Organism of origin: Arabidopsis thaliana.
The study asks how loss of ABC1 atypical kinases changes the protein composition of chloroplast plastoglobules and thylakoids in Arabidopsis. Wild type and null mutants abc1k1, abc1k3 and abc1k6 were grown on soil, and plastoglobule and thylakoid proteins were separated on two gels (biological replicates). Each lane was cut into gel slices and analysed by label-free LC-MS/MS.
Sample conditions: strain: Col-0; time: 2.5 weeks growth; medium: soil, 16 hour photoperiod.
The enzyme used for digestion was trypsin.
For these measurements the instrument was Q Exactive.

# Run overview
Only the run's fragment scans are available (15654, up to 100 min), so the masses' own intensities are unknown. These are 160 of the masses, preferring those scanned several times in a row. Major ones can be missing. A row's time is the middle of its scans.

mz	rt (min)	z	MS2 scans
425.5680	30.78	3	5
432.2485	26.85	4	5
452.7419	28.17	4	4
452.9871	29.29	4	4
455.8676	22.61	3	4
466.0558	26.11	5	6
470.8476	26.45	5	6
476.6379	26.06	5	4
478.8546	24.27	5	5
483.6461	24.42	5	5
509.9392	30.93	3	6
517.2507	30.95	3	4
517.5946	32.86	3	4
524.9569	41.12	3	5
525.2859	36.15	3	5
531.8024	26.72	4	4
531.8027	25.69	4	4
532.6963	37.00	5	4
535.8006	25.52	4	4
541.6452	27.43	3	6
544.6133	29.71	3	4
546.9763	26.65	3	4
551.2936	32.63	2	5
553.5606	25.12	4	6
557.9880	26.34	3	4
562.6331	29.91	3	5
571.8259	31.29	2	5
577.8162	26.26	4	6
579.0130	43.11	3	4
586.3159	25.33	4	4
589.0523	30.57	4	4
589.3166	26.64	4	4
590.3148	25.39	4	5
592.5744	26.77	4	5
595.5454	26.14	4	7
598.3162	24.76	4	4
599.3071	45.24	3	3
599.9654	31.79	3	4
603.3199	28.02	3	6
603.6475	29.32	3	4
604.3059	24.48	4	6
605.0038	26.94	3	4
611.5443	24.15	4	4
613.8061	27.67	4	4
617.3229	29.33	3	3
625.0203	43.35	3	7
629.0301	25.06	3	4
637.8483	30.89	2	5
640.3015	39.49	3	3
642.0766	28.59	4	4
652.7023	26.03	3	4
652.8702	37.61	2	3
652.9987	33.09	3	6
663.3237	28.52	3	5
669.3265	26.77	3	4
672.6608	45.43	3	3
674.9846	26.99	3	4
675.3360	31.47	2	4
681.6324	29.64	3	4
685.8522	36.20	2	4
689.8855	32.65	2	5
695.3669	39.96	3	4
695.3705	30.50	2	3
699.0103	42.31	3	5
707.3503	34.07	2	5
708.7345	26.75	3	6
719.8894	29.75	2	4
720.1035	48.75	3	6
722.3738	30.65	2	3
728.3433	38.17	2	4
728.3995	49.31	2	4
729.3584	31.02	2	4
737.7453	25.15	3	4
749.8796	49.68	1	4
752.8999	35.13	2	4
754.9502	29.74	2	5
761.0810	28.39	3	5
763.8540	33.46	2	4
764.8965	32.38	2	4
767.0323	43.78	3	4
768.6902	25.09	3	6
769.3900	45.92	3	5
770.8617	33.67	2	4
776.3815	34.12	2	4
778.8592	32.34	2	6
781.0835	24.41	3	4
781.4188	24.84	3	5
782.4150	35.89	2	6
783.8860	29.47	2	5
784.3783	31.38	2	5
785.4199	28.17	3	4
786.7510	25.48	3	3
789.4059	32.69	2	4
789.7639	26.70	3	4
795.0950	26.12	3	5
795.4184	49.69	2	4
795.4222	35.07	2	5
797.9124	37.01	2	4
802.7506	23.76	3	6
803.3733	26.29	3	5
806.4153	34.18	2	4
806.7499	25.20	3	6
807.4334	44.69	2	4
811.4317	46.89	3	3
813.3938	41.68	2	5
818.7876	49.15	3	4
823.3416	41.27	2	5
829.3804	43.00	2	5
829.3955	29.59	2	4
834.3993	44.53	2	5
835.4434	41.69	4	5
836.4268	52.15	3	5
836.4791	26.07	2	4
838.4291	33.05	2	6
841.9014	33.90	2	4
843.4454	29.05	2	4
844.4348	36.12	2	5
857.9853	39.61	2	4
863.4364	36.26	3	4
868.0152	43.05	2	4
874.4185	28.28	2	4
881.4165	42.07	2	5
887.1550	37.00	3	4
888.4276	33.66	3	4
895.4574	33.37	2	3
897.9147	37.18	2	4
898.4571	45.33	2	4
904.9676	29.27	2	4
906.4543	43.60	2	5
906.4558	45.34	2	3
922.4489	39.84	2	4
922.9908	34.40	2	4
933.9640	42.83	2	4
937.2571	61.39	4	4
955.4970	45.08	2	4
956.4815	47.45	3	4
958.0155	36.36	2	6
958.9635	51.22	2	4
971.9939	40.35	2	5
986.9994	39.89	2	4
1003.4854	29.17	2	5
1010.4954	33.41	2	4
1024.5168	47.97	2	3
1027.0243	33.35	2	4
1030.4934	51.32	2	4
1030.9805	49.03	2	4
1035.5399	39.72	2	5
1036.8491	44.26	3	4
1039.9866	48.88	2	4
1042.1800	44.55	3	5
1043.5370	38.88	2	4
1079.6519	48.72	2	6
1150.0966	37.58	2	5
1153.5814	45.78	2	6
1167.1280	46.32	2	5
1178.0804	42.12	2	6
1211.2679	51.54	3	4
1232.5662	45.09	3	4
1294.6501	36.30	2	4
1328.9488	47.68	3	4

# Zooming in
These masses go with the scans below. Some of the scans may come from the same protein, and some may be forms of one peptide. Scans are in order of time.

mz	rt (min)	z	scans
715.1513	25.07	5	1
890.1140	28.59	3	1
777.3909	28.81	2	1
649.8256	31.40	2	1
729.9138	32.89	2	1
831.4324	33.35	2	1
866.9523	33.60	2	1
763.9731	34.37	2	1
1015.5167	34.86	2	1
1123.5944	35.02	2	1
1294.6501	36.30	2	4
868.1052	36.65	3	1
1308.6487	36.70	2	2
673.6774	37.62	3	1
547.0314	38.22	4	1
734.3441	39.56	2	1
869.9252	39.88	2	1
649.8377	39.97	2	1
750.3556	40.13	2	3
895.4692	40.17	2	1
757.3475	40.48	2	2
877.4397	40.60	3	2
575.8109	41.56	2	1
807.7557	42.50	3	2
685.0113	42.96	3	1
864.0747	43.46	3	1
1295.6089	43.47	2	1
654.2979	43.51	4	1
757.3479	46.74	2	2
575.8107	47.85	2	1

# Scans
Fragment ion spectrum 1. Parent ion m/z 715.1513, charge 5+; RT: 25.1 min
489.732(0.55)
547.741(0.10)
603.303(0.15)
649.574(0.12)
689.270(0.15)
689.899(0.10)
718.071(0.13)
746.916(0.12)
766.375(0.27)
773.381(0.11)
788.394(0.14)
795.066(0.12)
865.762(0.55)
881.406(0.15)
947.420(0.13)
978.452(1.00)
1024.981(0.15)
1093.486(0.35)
Putative peptide: LNVKPSKPSKPSDNGEGGDKEQSVDPDYNLNDK
Confidence: fairly confident
From: Protein CHUP1, chloroplastic (CHUP1, Q9LI74)
Interpreted peaks: 978.452 y8; 489.732 y8^2; 1093.486 y9; 766.375 y6; 881.406 y7; 603.303 y5; 947.420 y17^2; 746.916 b14^2; 689.899 b13^2

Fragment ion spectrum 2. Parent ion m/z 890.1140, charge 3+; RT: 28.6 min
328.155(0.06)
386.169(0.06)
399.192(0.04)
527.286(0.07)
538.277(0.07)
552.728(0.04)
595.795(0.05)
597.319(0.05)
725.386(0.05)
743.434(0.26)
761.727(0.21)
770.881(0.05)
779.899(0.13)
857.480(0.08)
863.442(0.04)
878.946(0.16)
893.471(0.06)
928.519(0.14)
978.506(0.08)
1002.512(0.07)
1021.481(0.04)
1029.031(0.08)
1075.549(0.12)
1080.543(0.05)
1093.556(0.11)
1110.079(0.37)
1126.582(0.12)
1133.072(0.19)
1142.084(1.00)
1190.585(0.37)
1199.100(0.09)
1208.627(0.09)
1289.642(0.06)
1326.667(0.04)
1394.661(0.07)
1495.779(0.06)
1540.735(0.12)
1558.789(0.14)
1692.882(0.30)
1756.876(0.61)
Putative peptide: (ac)-ASANPETAKPTPATVDM(ox)ANPEELKK
Confidence: confident
From: Probable calcium-binding protein CML27 (CML27, Q9LE22)
Interpreted peaks: 1142.084 y21^2; 1756.876 y16; 1190.585 y10; 1110.079 y21-CH4SO^2; 1692.882 y16-CH4SO; 743.434 y6; 1133.072 y21-H2O^2; 878.946 y16^2; 1558.789 y14; 928.519 y8; 779.899 y14^2; 1126.582 y10-CH4SO; 1075.549 y9; 1093.556 y20^2; 1199.100 y22^2; 1029.031 y19^2; 857.480 y7; 978.506 y18^2; 527.286 int(PETAK); 538.277 y9^2; 1289.642 y11; 386.169 b4; 595.795 y10^2; 770.881 y14-H2O^2; 399.192 int(PETA)

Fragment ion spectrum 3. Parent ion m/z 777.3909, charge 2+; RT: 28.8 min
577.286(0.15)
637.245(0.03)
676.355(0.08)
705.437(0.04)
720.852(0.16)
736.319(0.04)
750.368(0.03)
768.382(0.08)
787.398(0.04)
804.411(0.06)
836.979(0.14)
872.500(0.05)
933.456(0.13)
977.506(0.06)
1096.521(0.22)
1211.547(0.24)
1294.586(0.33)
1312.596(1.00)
Putative peptide: LKTDYEQVSDDIK
Confidence: confident
From: H/ACA ribonucleoprotein complex subunit 2-like protein (At5g08180, Q9LEY9)
Interpreted peaks: 1312.596 y11; 1294.586 b11; 1211.547 y10; 1096.521 y9; 720.852 y12^2; 577.286 y5; 933.456 y8; 768.382 prec-H2O^2; 676.355 y6; 804.411 y7; 977.506 b8; 750.368 b6

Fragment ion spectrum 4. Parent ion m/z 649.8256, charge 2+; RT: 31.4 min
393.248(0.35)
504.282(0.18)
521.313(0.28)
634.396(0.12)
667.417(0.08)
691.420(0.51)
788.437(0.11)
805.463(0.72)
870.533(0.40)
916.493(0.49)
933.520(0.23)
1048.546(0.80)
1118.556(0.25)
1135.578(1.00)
Putative peptide: YSDQNGLQFVK
Confidence: confident
From: Photosystem II reaction center PSB28 protein, chloroplastic (PSB28, Q8W0Y8)
Interpreted peaks: 1135.578 y10; 1048.546 y9; 805.463 y7; 691.420 y6; 916.493 y8-NH3; 393.248 y3; 521.313 y4; 1118.556 y10-NH3; 933.520 y8; 504.282 y4-NH3; 634.396 y5; 788.437 y7-NH3

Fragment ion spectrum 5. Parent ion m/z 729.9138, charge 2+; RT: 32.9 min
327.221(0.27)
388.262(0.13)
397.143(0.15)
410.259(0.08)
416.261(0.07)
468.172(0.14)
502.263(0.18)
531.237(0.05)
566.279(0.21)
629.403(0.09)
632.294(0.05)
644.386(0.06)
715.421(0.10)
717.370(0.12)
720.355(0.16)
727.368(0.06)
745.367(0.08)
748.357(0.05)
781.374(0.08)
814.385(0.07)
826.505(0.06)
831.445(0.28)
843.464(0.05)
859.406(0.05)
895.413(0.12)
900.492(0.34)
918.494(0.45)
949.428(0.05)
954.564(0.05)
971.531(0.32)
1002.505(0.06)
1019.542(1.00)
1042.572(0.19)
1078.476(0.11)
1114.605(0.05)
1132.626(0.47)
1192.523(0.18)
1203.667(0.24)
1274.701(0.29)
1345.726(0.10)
Putative peptide: IAAALTSSDQLLQK
Confidence: confident
From: hypothetical protein (AT9943_LOCUS3490, A0A7G2DWK4)
Interpreted peaks: 1019.542 y9; 1132.626 y10; 918.494 y8; 900.492 y8-H2O; 1274.701 y12; 1203.667 y11; 388.262 y3; 1345.726 y13; 629.403 y5; 1002.505 y9-NH3; 1114.605 y10-H2O

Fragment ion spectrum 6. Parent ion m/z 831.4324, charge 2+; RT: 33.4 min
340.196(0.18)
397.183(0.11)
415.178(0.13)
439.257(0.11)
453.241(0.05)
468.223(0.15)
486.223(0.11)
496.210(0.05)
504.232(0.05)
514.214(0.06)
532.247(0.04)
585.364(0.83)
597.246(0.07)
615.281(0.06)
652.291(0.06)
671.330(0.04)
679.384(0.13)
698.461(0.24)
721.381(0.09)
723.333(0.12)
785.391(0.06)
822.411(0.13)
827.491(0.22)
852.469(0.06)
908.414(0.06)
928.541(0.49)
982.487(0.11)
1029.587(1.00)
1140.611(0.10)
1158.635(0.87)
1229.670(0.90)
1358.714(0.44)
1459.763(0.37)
Putative peptide: TTTEAETTELPEIVK
Confidence: confident
From: Protein CURVATURE THYLAKOID 1B, chloroplastic (CURT1B, Q8LCA1)
Interpreted peaks: 1029.587 y9; 1229.670 y11; 1158.635 y10; 585.364 y5; 928.541 y8; 1358.714 y12; 1459.763 y13; 827.491 y7; 439.257 int(PEIV); 486.223 b5-H2O; 721.381 y13-H2O^2; 504.232 b5

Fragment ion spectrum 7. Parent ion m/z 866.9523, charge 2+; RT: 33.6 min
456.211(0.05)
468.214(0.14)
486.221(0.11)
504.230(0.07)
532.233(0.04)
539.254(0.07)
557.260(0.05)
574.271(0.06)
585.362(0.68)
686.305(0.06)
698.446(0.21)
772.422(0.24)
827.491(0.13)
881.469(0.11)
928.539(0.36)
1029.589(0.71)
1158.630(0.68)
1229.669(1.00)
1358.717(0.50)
Against scan 6, the neutral mass is about 71.04 Da heavier. The peaks in common include scan 6's y5, y7, y8, y9, y10, y11 and y12.
Putative peptide: ATTTEAETTELPEIVK
Confidence: confident
From: Protein CURVATURE THYLAKOID 1B, chloroplastic (CURT1B, Q8LCA1)
Interpreted peaks: 1229.669 y11; 1029.589 y9; 1158.630 y10; 585.362 y5; 1358.717 y12; 928.539 y8; 698.446 y6; 827.491 y7; 486.221 b5-H2O; 504.230 b5; 686.305 b7-H2O; 557.260 b6-H2O

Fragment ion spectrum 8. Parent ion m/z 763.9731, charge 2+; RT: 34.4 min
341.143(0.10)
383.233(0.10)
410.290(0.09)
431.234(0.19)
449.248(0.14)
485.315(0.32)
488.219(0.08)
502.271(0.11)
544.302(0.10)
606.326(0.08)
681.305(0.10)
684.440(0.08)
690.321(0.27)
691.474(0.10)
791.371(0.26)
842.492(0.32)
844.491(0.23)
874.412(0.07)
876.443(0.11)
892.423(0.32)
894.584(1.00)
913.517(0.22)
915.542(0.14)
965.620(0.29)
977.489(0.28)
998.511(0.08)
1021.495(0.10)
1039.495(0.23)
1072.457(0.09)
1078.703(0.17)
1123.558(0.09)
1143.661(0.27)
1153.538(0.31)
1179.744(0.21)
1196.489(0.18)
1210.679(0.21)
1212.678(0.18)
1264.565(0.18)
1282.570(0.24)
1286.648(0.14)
Putative peptide: YAITLAPIAKPLAGK
Confidence: fairly confident
From: H/ACA ribonucleoprotein complex subunit 2-like protein (At5g08180, Q9LEY9)
Interpreted peaks: 894.584 y9; 485.315 y5; 965.620 y10; 1179.744 y12; 431.234 b4-H2O; 1078.703 y11; 449.248 b4; 544.302 b5-H2O; 383.233 int(TLAP); 684.440 y7
Probably mixed in: FPENFTGC(cam)QDLAK [z=2] - 488.219 b4; 791.371 y7; 892.423 y8; 1039.495 y9; 1153.538 y10

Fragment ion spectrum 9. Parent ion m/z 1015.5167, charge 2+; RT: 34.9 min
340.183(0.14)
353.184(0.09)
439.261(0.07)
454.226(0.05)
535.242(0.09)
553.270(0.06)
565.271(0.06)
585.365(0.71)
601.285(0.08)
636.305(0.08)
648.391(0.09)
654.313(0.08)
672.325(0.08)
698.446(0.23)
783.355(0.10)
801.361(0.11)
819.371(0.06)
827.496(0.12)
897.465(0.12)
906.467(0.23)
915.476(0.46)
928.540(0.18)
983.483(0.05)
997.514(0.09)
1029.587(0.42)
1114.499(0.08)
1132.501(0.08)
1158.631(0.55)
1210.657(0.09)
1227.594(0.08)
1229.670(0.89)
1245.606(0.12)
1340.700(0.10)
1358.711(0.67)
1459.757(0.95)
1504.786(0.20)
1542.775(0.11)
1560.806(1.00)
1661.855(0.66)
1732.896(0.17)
Compared with scan 7, the neutral mass is about 297.13 Da heavier. Shared peaks include scan 7's y5, y6, y7, y8, y9, y10, y11 and y12. Shifted by that mass: that scan's b5 to 801.361 (b8 here).
Putative peptide: EAPATTTEAETTELPEIVK
Confidence: confident
From: Protein CURVATURE THYLAKOID 1B, chloroplastic (CURT1B, Q8LCA1)
Interpreted peaks: 1560.806 y14; 1459.757 y13; 1229.670 y11; 585.365 y5; 1358.711 y12; 1661.855 y15; 1158.631 y10; 915.476 y17^2; 1029.587 y9; 906.467 y17-H2O^2; 698.446 y6; 928.540 y8; 1732.896 y16; 827.496 y7; 801.361 b8; 1340.700 y12-H2O; 783.355 b8-H2O; 672.325 b7; 601.285 int(PATTTE); 654.313 b7-H2O; 553.270 b6-H2O

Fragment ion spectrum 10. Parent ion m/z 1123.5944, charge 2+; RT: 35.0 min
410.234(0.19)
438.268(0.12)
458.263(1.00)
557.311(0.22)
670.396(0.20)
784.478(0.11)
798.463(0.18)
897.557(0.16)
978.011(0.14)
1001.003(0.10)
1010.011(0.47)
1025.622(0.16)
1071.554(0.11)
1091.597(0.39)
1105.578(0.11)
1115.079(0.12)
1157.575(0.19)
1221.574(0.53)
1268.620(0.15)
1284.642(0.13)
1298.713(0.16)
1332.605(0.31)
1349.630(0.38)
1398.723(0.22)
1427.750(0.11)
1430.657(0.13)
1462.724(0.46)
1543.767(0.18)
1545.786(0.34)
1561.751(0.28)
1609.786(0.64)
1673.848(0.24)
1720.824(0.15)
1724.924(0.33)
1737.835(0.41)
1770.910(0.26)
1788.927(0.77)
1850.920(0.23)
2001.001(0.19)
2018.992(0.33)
Putative peptide: VKPALQFIQGTDEM(ox)TIPDVK
Confidence: confident
From: Photosystem II reaction center PSB28 protein, chloroplastic (PSB28, Q8W0Y8)
Interpreted peaks: 458.263 y4; 1788.927 b16; 1609.786 y14; 1221.574 y11; 1010.011 y18^2; 1462.724 y13; 1737.835 y15; 1091.597 prec-CH4SO^2; 1349.630 y12; 1545.786 y14-CH4SO; 1724.924 b16-CH4SO; 2018.992 y18; 1332.605 y12-NH3; 1770.910 b16-H2O; 1673.848 y15-CH4SO; 1850.920 y16; 557.311 int(PALQF); 670.396 int(PALQFI); 2001.001 b18; 1157.575 y11-CH4SO; 1025.622 b9; 897.557 b8; 1298.713 b12; 1720.824 y15-NH3; 978.011 y18-CH4SO^2; 1115.079 prec-NH3^2; 1427.750 b13; 784.478 b7; 1001.003 b18^2

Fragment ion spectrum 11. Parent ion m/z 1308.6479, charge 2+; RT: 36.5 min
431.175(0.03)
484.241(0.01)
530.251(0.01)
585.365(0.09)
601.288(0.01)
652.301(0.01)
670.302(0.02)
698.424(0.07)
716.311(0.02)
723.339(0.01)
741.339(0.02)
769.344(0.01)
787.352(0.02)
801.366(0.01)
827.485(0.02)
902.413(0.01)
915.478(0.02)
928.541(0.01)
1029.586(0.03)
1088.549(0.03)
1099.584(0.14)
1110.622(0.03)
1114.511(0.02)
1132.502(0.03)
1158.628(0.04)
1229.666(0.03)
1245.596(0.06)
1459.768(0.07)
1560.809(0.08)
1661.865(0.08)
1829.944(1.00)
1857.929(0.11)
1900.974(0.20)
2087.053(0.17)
Putative peptide: AT(fo)TEVGEAPATTTEAETTELPEIVK
Confidence: doubtful
Alternative assignments: ATT(fo)EVGEAPATTTEAETTELPEIVK, doubtful; (fo)-ATTEVGEAPATTTEAETTELPEIVK, doubtful
Positional isomers that this scan does not fully resolve.
From: Protein CURVATURE THYLAKOID 1B, chloroplastic (CURT1B, Q8LCA1)
Interpreted peaks, assuming the first: 1829.944 y17; 1900.974 y18; 2087.053 y20; 585.365 y5; 1560.809 y14; 1661.865 y15; 1459.768 y13; 1158.628 y10; 1229.666 y11; 431.175 b4; 1029.586 y9; 716.311 b7; 915.478 y17^2; 827.485 y7; 787.352 b8; 928.541 y8; 769.344 b8-H2O; 601.288 int(PATTTE); 530.251 b5

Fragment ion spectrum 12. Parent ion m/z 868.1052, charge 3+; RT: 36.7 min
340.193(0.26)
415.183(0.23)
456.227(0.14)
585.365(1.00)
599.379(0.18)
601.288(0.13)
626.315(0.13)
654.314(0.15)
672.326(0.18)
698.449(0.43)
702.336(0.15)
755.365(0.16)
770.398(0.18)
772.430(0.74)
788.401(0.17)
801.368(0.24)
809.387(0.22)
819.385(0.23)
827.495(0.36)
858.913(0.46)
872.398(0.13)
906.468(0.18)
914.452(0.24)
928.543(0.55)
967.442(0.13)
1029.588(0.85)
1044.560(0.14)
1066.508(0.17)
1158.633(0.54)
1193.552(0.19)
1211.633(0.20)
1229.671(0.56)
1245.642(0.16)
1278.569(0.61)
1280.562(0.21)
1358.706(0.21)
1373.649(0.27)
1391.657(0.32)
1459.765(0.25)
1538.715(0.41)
Putative peptide: ATTEVGE(me)APATTTEAETTELPEIVK
Confidence: doubtful
Alternative assignments: ATTE(me)VGEAPATTTEAETTELPEIVK, doubtful
Positional isomers that this scan does not fully resolve.
From: Protein CURVATURE THYLAKOID 1B, chloroplastic (CURT1B, Q8LCA1), if the peptide is right
Interpreted peaks, assuming the first: 585.365 y5; 1029.588 y9; 1229.671 y11; 928.543 y8; 1158.633 y10; 698.449 y6; 827.495 y7; 1373.649 b14; 1459.765 y13; 1358.706 y12; 906.468 y17-H2O^2; 755.365 b8-H2O; 702.336 b7; 601.288 int(PATTTE)

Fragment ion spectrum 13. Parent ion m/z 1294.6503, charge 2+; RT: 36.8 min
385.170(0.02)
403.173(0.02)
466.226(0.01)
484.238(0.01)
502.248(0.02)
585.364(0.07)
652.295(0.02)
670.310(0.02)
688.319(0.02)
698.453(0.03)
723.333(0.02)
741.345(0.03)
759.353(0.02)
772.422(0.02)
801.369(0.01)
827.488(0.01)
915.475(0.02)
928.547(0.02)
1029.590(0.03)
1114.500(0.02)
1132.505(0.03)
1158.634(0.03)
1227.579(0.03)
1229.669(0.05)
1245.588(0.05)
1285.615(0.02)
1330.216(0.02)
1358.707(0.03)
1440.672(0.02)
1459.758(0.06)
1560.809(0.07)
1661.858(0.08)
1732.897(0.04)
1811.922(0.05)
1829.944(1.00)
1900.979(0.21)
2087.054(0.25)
Compared with scan 9, this peptide measures about 558.27 Da heavier. Recurring here: scan 9's y10, y11, y12, y13, y14, y15, y16 and y17^2.
Putative peptide: ATTEVGEAPATTTEAETTELPEIVK
Confidence: confident
From: Protein CURVATURE THYLAKOID 1B, chloroplastic (CURT1B, Q8LCA1)
Interpreted peaks: 1829.944 y17; 2087.054 y20; 1900.979 y18; 1661.858 y15; 1560.809 y14; 585.364 y5; 1459.758 y13; 1811.922 y17-H2O; 1229.669 y11; 1732.897 y16; 741.345 b8-H2O; 1029.590 y9; 698.453 y6; 1158.634 y10; 1358.707 y12; 928.547 y8; 759.353 b8; 688.319 b7; 670.310 b7-H2O; 915.475 y17^2; 502.248 b5; 385.170 b4-H2O; 484.238 b5-H2O; 827.488 y7

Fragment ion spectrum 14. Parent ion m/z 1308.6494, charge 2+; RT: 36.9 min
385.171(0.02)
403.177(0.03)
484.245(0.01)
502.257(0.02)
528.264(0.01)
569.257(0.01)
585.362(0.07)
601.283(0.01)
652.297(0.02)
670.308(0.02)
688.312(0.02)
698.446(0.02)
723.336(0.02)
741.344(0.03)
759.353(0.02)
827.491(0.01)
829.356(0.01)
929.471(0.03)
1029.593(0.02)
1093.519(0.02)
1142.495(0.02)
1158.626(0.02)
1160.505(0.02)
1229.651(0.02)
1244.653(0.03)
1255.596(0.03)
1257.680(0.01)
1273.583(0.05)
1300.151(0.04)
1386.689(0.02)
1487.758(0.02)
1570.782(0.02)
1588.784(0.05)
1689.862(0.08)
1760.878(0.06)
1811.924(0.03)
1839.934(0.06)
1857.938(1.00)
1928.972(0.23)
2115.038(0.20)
Putative peptide: not identified

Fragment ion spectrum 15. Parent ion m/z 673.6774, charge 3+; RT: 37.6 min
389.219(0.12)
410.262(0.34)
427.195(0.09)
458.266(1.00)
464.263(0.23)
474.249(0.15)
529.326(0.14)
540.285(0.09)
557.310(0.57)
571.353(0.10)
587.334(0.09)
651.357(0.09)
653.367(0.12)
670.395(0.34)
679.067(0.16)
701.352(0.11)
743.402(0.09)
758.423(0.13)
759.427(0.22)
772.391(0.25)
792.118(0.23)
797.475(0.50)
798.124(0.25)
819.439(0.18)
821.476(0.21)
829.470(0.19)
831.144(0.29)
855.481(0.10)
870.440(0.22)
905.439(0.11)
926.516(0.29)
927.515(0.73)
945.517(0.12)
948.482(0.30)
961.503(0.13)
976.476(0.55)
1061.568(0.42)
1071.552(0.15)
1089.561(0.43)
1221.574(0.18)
Compared with scan 10, this peptide measures about 227.16 Da lighter. Recurring here: that scan's y4 and y11. Moved by the same mass: that scan's b7 to 557.310 (b5 here), b8 to 670.395 (b6 here), b12 to 1071.552 (b10 here).
Putative peptide: PALQFIQGTDEM(ox)TIPDVK
Confidence: fairly confident
From: Photosystem II reaction center PSB28 protein, chloroplastic (PSB28, Q8W0Y8)
Interpreted peaks: 458.266 y4; 557.310 b5; 670.395 b6; 948.482 y8; 819.439 y7; 1221.574 y11; 1071.552 b10; 961.503 y17^2; 389.219 int(LQF); 653.367 b6-NH3; 855.481 b8; 571.353 y5; 540.285 b5-NH3

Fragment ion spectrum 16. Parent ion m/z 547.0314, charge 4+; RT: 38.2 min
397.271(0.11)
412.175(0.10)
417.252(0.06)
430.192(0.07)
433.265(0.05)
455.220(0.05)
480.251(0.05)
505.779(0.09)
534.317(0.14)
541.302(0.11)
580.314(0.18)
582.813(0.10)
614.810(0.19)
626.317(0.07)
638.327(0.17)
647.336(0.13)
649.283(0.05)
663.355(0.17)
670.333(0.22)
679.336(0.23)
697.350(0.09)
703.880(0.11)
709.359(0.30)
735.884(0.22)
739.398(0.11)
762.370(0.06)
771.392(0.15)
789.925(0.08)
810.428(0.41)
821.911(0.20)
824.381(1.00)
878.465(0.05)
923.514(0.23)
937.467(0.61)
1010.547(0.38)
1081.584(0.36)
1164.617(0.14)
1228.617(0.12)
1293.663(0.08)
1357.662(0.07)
Putative peptide: GAETALTALEM(ox)ASLFEHHLK
Confidence: confident
From: 6,7-dimethyl-8-ribityllumazine synthase, chloroplastic (At2g44050, O80575)
Interpreted peaks: 810.428 y6; 1010.547 y8; 1081.584 y9; 679.336 y11^2; 923.514 y7; 735.884 y12^2; 670.333 y11-H2O^2; 821.911 y14^2; 614.810 y10^2; 663.355 y5; 771.392 y13^2; 534.317 y4; 1164.617 y10-CH4SO; 647.336 y11-CH4SO^2; 1228.617 y10; 541.302 y9^2; 739.398 y13-CH4SO^2; 703.880 y12-CH4SO^2; 582.813 y10-CH4SO^2; 697.350 b8-H2O; 505.779 y8^2; 789.925 y14-CH4SO^2; 1293.663 y11-CH4SO; 430.192 b5; 1357.662 y11; 626.317 b7-H2O; 878.465 y15^2

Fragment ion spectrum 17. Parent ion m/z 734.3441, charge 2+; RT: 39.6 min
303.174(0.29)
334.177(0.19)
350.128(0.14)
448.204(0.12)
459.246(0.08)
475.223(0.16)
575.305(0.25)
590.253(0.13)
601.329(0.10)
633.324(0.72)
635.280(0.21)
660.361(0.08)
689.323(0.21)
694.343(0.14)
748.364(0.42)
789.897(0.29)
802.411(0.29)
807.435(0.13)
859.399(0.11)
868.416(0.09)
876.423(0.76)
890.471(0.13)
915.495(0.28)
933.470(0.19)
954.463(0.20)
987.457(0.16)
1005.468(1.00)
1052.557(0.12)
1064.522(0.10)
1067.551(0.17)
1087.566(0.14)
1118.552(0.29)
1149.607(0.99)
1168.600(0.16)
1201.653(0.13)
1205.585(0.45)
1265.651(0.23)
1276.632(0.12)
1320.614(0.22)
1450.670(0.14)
Putative peptide: FDSLEQLD(-h2o)EFSR
Confidence: tentative
Alternative assignments: FDSLEQLDEFS(-h2o)R, doubtful; FDSLEQLDE(-h2o)FSR, doubtful
Positional isomers that this scan does not fully resolve.
From: Cytochrome b559 subunit alpha (psbE, P56779)
Interpreted peaks, assuming the first: 1005.468 y8; 876.423 y7; 1205.585 y10; 748.364 y6; 1118.552 y9; 1320.614 y11; 635.280 y5; 987.457 y8-H2O; 859.399 y7-NH3

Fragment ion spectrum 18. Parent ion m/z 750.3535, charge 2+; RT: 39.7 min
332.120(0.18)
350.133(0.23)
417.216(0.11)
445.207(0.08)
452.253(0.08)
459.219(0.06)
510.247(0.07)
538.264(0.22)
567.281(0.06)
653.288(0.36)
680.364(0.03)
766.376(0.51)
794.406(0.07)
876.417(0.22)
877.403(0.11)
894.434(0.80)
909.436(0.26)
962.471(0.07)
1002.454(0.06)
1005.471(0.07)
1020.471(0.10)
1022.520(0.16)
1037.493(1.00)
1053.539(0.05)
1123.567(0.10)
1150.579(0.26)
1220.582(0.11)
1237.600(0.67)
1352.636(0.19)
Putative peptide: FDSLE(me)QLDEFSR
Confidence: fairly confident
From: Cytochrome b559 subunit alpha (psbE, P56779)
Interpreted peaks: 1037.493 y8; 894.434 y7; 1237.600 y10; 766.376 y6; 653.288 y5; 1150.579 y9; 350.133 b3; 538.264 y4; 876.417 y7-H2O; 1352.636 y11; 1220.582 y10-NH3; 877.403 y7-NH3; 1020.471 y8-NH3; 445.207 b4-H2O; 510.247 y8-H2O^2; 567.281 y9-NH3^2

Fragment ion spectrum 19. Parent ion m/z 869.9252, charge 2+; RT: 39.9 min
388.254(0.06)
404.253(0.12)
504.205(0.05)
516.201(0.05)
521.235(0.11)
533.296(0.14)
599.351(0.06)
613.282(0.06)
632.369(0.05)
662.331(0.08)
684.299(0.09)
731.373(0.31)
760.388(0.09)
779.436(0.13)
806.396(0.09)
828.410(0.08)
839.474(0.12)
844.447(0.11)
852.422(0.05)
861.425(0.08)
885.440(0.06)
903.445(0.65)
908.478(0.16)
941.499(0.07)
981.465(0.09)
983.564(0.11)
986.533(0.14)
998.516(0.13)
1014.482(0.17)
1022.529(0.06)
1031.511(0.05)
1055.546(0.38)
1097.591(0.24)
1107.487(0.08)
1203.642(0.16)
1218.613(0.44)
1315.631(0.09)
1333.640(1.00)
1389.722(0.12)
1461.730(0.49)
Putative peptide: NYKDYFEFVEGSIK
Confidence: confident
From: hypothetical protein (AT9943_LOCUS3490, A0A7G2DWK4)
Interpreted peaks: 1333.640 y11; 1461.730 y12; 1218.613 y10; 1055.546 y9; 731.373 y12^2; 908.478 y8; 533.296 y5; 779.436 y7; 404.253 y4; 521.235 b4; 684.299 b5; 1315.631 y11-H2O; 1107.487 b8; 632.369 y6
Probably mixed in: SKPETGEVIGVFESLQPSDTDLGAK [z=3] - 806.396 y8; 828.410 b8; 903.445 y9; 941.499 b9; 998.516 b10; 1031.511 y10; 1097.591 b11

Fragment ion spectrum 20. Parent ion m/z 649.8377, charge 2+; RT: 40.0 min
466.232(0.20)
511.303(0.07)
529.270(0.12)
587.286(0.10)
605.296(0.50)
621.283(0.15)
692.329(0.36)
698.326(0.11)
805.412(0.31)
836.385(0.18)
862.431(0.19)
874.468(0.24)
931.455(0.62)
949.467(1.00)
Putative peptide: VDDKYAIGSLAF
Confidence: fairly confident
From: Protein CURVATURE THYLAKOID 1B, chloroplastic (CURT1B, Q8LCA1)
Interpreted peaks: 949.467 b9; 931.455 b9-H2O; 692.329 b6; 805.412 b7; 466.232 b9-H2O^2; 862.431 b8; 621.283 b5

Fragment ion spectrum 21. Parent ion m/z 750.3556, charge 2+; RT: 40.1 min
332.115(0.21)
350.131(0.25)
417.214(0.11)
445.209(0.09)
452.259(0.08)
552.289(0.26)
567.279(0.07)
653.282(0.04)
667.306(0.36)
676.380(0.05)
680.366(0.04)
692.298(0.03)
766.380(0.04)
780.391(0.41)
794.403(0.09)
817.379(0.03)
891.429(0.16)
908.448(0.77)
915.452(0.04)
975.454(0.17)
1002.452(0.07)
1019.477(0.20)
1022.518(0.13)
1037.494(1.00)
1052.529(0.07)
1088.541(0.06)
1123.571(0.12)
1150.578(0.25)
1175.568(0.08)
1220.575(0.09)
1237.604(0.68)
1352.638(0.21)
The same precursor as scan 18 and at about the same time. A modification may sit on another residue here, which would move the fragments between the two sites. Shared peaks include that scan's y8, y9, y10 and y11.
Putative peptide: FDSLEQLDE(me)FSR
Confidence: leaning
Alternative assignments: FDSLEQLDEFSR(me), doubtful
Positional isomers that this scan does not fully resolve.
From: Cytochrome b559 subunit alpha (psbE, P56779)
Interpreted peaks, assuming the first: 1037.494 y8; 908.448 y7; 1237.604 y10; 780.391 y6; 667.306 y5; 1150.578 y9; 1352.638 y11; 1019.477 y8-H2O; 891.429 y7-NH3; 1220.575 y10-NH3; 445.209 b4-H2O; 567.279 y9-NH3^2

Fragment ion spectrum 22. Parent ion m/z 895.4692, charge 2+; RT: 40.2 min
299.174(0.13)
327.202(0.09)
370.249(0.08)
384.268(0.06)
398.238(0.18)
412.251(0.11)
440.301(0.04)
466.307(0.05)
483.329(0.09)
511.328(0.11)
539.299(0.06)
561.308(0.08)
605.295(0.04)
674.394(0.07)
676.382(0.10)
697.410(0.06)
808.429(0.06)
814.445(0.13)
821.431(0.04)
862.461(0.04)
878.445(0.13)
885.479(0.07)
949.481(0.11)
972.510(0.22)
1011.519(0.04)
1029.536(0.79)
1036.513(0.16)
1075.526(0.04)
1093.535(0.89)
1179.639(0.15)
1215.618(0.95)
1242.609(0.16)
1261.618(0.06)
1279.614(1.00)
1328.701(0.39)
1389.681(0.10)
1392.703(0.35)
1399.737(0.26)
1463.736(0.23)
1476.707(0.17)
Putative peptide: AGVVALWGSAGM(ox)ISAIDR
Confidence: confident
From: Protein CURVATURE THYLAKOID 1B, chloroplastic (CURT1B, Q8LCA1)
Interpreted peaks: 1279.614 y12; 1215.618 y12-CH4SO; 1093.535 y11; 1029.536 y11-CH4SO; 1328.701 y13-CH4SO; 1392.703 y13; 1399.737 y14-CH4SO; 1463.736 y14; 972.510 y10-CH4SO; 398.238 b5; 1036.513 y10; 878.445 y8; 814.445 y8-CH4SO; 511.328 b6; 949.481 y9; 483.329 a6; 327.202 b4; 370.249 a5; 561.308 y5; 885.479 y9-CH4SO; 674.394 y6; 697.410 b7; 1261.618 y12-H2O; 1075.526 y11-H2O; 821.431 y7

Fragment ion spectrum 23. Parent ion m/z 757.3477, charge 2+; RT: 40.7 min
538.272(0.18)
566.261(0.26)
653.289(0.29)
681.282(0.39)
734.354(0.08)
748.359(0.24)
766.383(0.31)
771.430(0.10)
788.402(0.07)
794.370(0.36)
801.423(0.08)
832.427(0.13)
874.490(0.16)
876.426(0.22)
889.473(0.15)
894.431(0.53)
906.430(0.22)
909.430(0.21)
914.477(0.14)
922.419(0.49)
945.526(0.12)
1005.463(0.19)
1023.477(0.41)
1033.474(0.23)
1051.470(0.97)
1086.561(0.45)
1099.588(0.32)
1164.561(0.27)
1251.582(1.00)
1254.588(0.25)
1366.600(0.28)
Against scan 18, the neutral mass is about 13.99 Da heavier. Shifted by that mass: scan 18's y8 to 1051.470, y9 to 1164.561, y10 to 1251.582, y11 to 1366.600.
Putative peptide: FDSLEQLDEFS(fo)R
Confidence: leaning
From: Cytochrome b559 subunit alpha (psbE, P56779), if the peptide is right
Interpreted peaks: 1251.582 y10; 1051.470 y8; 922.419 y7; 681.282 y5; 794.370 y6; 1366.600 y11; 1164.561 y9; 566.261 y4; 1033.474 y8-H2O

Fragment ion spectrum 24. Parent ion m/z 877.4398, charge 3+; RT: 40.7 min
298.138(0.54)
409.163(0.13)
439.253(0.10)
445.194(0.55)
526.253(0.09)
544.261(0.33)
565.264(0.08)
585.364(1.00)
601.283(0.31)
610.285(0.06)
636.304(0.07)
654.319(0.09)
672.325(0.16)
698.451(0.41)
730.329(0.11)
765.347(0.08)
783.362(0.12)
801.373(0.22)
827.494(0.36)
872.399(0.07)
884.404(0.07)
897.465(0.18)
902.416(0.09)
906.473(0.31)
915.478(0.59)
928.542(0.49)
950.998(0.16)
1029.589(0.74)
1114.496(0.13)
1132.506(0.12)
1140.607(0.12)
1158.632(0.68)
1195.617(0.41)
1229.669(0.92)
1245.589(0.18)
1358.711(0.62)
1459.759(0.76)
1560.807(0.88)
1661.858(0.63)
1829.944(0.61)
Putative peptide: unknown

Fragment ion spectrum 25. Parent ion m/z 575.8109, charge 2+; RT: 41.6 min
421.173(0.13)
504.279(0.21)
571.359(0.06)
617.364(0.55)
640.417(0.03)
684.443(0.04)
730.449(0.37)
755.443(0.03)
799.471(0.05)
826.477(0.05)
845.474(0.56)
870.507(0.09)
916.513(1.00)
Putative peptide: SFADIITS(fo)IR
Confidence: tentative
Alternative assignments: SFADIIT(fo)SIR, doubtful
Positional isomers that this scan does not fully resolve.
From: Cytochrome b559 subunit alpha (psbE, P56779)
Interpreted peaks, assuming the first: 916.513 y8; 845.474 y7; 617.364 y5; 730.449 y6; 504.279 y4; 421.173 b4

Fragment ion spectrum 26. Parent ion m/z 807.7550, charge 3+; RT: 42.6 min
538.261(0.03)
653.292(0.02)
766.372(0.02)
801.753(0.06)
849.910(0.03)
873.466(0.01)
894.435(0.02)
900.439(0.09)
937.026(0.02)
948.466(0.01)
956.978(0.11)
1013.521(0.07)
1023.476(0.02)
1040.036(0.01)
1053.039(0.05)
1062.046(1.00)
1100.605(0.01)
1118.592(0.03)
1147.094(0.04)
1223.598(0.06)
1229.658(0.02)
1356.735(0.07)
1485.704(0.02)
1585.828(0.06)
Against scan 18, the neutral mass is about 921.55 Da heavier. The peaks in common include that scan's y4, y5, y6 and y7.
Putative peptide: QGIPLITGRFDSLEQLDEFSR
Confidence: confident
From: Cytochrome b559 subunit alpha (psbE, P56779)
Interpreted peaks: 1062.046 y18^2; 956.978 y16^2; 900.439 y15^2; 1013.521 y17^2; 801.753 prec-H2O^3; 1223.598 y10; 1053.039 y18-H2O^2; 1147.094 y20^2; 538.261 y4; 1118.592 y19^2; 849.910 y14^2; 894.435 y7; 1023.476 y8; 1485.704 y12; 653.292 y5; 766.372 y6; 948.466 y16-NH3^2

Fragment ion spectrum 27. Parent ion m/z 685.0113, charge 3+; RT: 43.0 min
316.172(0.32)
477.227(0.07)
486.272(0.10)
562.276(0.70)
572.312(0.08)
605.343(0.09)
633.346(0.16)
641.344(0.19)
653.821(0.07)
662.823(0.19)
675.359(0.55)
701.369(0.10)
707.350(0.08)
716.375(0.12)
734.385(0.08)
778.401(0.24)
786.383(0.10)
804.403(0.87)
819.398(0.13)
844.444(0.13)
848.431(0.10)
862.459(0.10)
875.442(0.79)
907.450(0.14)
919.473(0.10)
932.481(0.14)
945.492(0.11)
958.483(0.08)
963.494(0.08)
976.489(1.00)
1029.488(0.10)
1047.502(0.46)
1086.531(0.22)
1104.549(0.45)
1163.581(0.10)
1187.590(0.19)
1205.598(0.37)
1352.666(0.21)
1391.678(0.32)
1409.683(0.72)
Putative peptide: SQPAFLGFTQTAEIWNSR
Confidence: confident
From: Light-harvesting complex-like protein OHP1, chloroplastic (OHP1, O81208)
Interpreted peaks: 976.489 y8; 804.403 y6; 875.442 y7; 1409.683 y12; 562.276 y4; 675.359 y5; 1104.549 y9; 1205.598 y10; 1391.678 y12-H2O; 1086.531 y9-H2O; 1352.666 y11; 1187.590 y10-H2O; 633.346 int(PAFLGF); 919.473 y16^2; 486.272 int(PAFLG); 701.369 b7; 848.431 b8; 958.483 y8-H2O

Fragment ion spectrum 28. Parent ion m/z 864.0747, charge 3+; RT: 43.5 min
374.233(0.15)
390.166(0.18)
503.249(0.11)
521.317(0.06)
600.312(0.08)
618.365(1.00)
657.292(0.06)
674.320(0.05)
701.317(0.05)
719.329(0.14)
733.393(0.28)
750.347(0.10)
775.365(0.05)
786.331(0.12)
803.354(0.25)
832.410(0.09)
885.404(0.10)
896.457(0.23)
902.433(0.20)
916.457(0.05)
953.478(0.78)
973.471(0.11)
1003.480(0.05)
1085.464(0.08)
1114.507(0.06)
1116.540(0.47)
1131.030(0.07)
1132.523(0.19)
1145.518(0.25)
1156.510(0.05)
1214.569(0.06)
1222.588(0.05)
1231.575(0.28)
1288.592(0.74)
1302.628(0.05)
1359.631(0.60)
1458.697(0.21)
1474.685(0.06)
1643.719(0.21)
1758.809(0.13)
Putative peptide: SEIPEYLNGEVAGDYGYDPFGLGK
Confidence: confident
From: Chlorophyll a-b binding protein CP26, chloroplastic (LHCB5, Q9XF89)
Interpreted peaks: 618.365 y6; 953.478 y9; 1288.592 y12; 1116.540 y10; 733.393 y7; 896.457 y8; 1458.697 y14; 1132.523 b10; 390.166 int(PEY); 719.329 b6; 1758.809 y17; 832.410 b7; 1131.030 y21^2; 1114.507 b10-H2O; 521.317 y5; 1214.569 b11-NH3; 1474.685 b14; 1003.480 b9; 701.317 b6-H2O; 1302.628 b12; 674.320 int(PEYLNG)

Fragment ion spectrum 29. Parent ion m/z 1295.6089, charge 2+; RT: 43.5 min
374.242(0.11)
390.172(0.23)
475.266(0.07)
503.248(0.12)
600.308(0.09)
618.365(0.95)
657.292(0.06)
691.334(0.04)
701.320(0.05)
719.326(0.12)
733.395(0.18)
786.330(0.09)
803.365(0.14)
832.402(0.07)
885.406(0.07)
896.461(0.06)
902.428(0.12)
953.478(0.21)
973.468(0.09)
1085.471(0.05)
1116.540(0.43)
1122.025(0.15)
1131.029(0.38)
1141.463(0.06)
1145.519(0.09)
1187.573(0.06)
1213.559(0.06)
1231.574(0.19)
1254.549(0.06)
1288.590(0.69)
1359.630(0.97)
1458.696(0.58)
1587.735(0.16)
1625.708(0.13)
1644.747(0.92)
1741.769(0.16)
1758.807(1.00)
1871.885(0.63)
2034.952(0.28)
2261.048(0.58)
Same neutral mass as scan 28, in a different charge state and at about the same time. The peaks in common include scan 28's y7, y8, y9, y10, y12, y14, y17 and y21^2.
Putative peptide: SEIPEYLNGEVAGDYGYDPFGLGK
Confidence: confident
From: Chlorophyll a-b binding protein CP26, chloroplastic (LHCB5, Q9XF89)
Interpreted peaks: 1758.807 y17; 618.365 y6; 1644.747 y16; 1288.590 y12; 1871.885 y18; 1458.696 y14; 2261.048 y21; 1116.540 y10; 1131.029 y21^2; 2034.952 y19; 953.478 y9; 1231.574 b11; 733.395 y7; 1587.735 y15; 1741.769 y17-NH3; 1122.025 y21-H2O^2; 719.326 b6; 374.242 y4; 832.402 b7; 896.461 y8; 1187.573 y22^2; 701.320 b6-H2O; 691.334 a6

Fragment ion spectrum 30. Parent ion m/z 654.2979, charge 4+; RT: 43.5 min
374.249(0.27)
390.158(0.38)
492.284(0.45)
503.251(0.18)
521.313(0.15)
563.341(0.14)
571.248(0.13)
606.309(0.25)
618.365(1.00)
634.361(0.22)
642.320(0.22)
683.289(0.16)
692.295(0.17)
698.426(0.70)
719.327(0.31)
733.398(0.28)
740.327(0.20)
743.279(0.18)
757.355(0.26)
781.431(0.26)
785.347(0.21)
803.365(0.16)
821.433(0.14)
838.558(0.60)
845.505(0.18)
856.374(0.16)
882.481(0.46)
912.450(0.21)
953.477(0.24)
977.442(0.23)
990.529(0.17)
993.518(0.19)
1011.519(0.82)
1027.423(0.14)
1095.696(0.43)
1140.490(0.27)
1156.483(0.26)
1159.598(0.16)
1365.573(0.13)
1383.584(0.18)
Putative peptide: not identified

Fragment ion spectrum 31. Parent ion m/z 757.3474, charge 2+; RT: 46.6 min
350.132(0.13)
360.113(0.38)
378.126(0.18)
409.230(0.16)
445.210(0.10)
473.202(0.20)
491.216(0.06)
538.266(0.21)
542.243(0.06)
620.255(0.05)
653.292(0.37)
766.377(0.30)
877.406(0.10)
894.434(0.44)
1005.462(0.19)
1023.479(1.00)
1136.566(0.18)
Against scan 18, the neutral mass is about 13.99 Da heavier. Shared peaks include scan 18's y4, y5, y6 and y7.
Putative peptide: (fo)-FDSLEQLDEFSR
Confidence: leaning
Alternative assignments: FDS(fo)LEQLDEFSR, doubtful
Positional isomers that this scan does not fully resolve.
From: Cytochrome b559 subunit alpha (psbE, P56779)
Interpreted peaks, assuming the first: 1023.479 y8; 894.434 y7; 653.292 y5; 766.377 y6; 538.266 y4; 473.202 b4-H2O; 1005.462 y8-H2O; 1136.566 y9; 378.126 b3; 350.132 a3; 877.406 y7-NH3; 491.216 b4; 620.255 b5

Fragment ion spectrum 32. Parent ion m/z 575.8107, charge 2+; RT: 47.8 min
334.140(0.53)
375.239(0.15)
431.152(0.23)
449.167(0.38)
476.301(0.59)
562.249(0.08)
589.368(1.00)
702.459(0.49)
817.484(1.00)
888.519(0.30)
Putative peptide: (fo)-SFADIITSIR
Confidence: fairly confident
From: Cytochrome b559 subunit alpha (psbE, P56779)
Interpreted peaks: 589.368 y5; 817.484 y7; 334.140 b3; 702.459 y6; 449.167 b4; 888.519 y8; 431.152 b4-H2O; 375.239 y3; 562.249 b5

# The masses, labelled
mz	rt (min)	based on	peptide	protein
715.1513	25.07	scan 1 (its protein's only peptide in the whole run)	LNVKPSKPSKPSDNGEGGDKEQSVDPDYNLNDK	CHUP1 (rests on one peptide)
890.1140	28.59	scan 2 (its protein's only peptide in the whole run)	(ac)-ASANPETAKPTPATVDM(ox)ANPEELKK	CML27 (rests on one peptide)
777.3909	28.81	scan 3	LKTDYEQVSDDIK	At5g08180
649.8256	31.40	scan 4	YSDQNGLQFVK	PSB28
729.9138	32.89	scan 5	IAAALTSSDQLLQK	hypothetical protein (A0A7G2DWK4)
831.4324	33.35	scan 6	TTTEAETTELPEIVK	CURT1B
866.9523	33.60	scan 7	ATTTEAETTELPEIVK	CURT1B
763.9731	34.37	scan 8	YAITLAPIAKPLAGK	At5g08180
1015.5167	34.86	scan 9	EAPATTTEAETTELPEIVK	CURT1B
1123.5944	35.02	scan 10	VKPALQFIQGTDEM(ox)TIPDVK	PSB28
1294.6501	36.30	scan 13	ATTEVGEAPATTTEAETTELPEIVK	CURT1B
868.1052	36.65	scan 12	ATTEVGE(me)APATTTEAETTELPEIVK (only a guess)	CURT1B, if the peptide is right
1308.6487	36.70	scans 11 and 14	AT(fo)TEVGEAPATTTEAETTELPEIVK (site uncertain)	CURT1B
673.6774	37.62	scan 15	PALQFIQGTDEM(ox)TIPDVK	PSB28
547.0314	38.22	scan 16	GAETALTALEM(ox)ASLFEHHLK	At2g44050
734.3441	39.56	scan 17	FDSLEQLD(-h2o)EFSR (site uncertain)	psbE
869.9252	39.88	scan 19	NYKDYFEFVEGSIK	hypothetical protein (A0A7G2DWK4)
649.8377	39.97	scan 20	VDDKYAIGSLAF	CURT1B
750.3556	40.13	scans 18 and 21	FDSLE(me)QLDEFSR	psbE
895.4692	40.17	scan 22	AGVVALWGSAGM(ox)ISAIDR	CURT1B
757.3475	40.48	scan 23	FDSLEQLDEFS(fo)R (uncertain)	psbE, if the peptide is right
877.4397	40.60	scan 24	not assigned	-
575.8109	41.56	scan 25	SFADIITS(fo)IR (site uncertain)	psbE
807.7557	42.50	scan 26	QGIPLITGRFDSLEQLDEFSR	psbE
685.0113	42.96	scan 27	SQPAFLGFTQTAEIWNSR	OHP1
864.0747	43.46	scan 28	SEIPEYLNGEVAGDYGYDPFGLGK	LHCB5
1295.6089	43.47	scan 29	SEIPEYLNGEVAGDYGYDPFGLGK	LHCB5
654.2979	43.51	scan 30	not assigned	-
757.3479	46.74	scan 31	(fo)-FDSLEQLDEFSR (site uncertain)	psbE
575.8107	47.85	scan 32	(fo)-SFADIITSIR	psbE

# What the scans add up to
- Scans 3 and 8: 2 peptides of H/ACA ribonucleoprotein complex subunit 2-like protein (At5g08180, Q9LEY9). These scans cover residues 18-32 and 137-149 of its 156 residues.
- Scans 4, 10 and 15: 3 peptides of Photosystem II reaction center PSB28 protein, chloroplastic (PSB28, Q8W0Y8). These scans cover residues 70-89 and 171-181 of its 183 residues.
- Scans 5 and 19: 2 peptides of hypothetical protein (AT9943_LOCUS3490, A0A7G2DWK4). These scans cover residues 57-70 and 94-107 of its 135 residues.
- Scans 6, 7, 9, 11, 13, 20 and 22: 6 peptides of Protein CURVATURE THYLAKOID 1B, chloroplastic (CURT1B, Q8LCA1). These scans cover residues 64-88 and 97-126 of its 174 residues. Scan 12 may belong here too.
- Scans 17, 18, 21, 25, 26, 31 and 32: 3 peptides of Cytochrome b559 subunit alpha (psbE, P56779). These scans cover residues 9-18 and 61-81 of its 83 residues. Scan 23 may belong here too.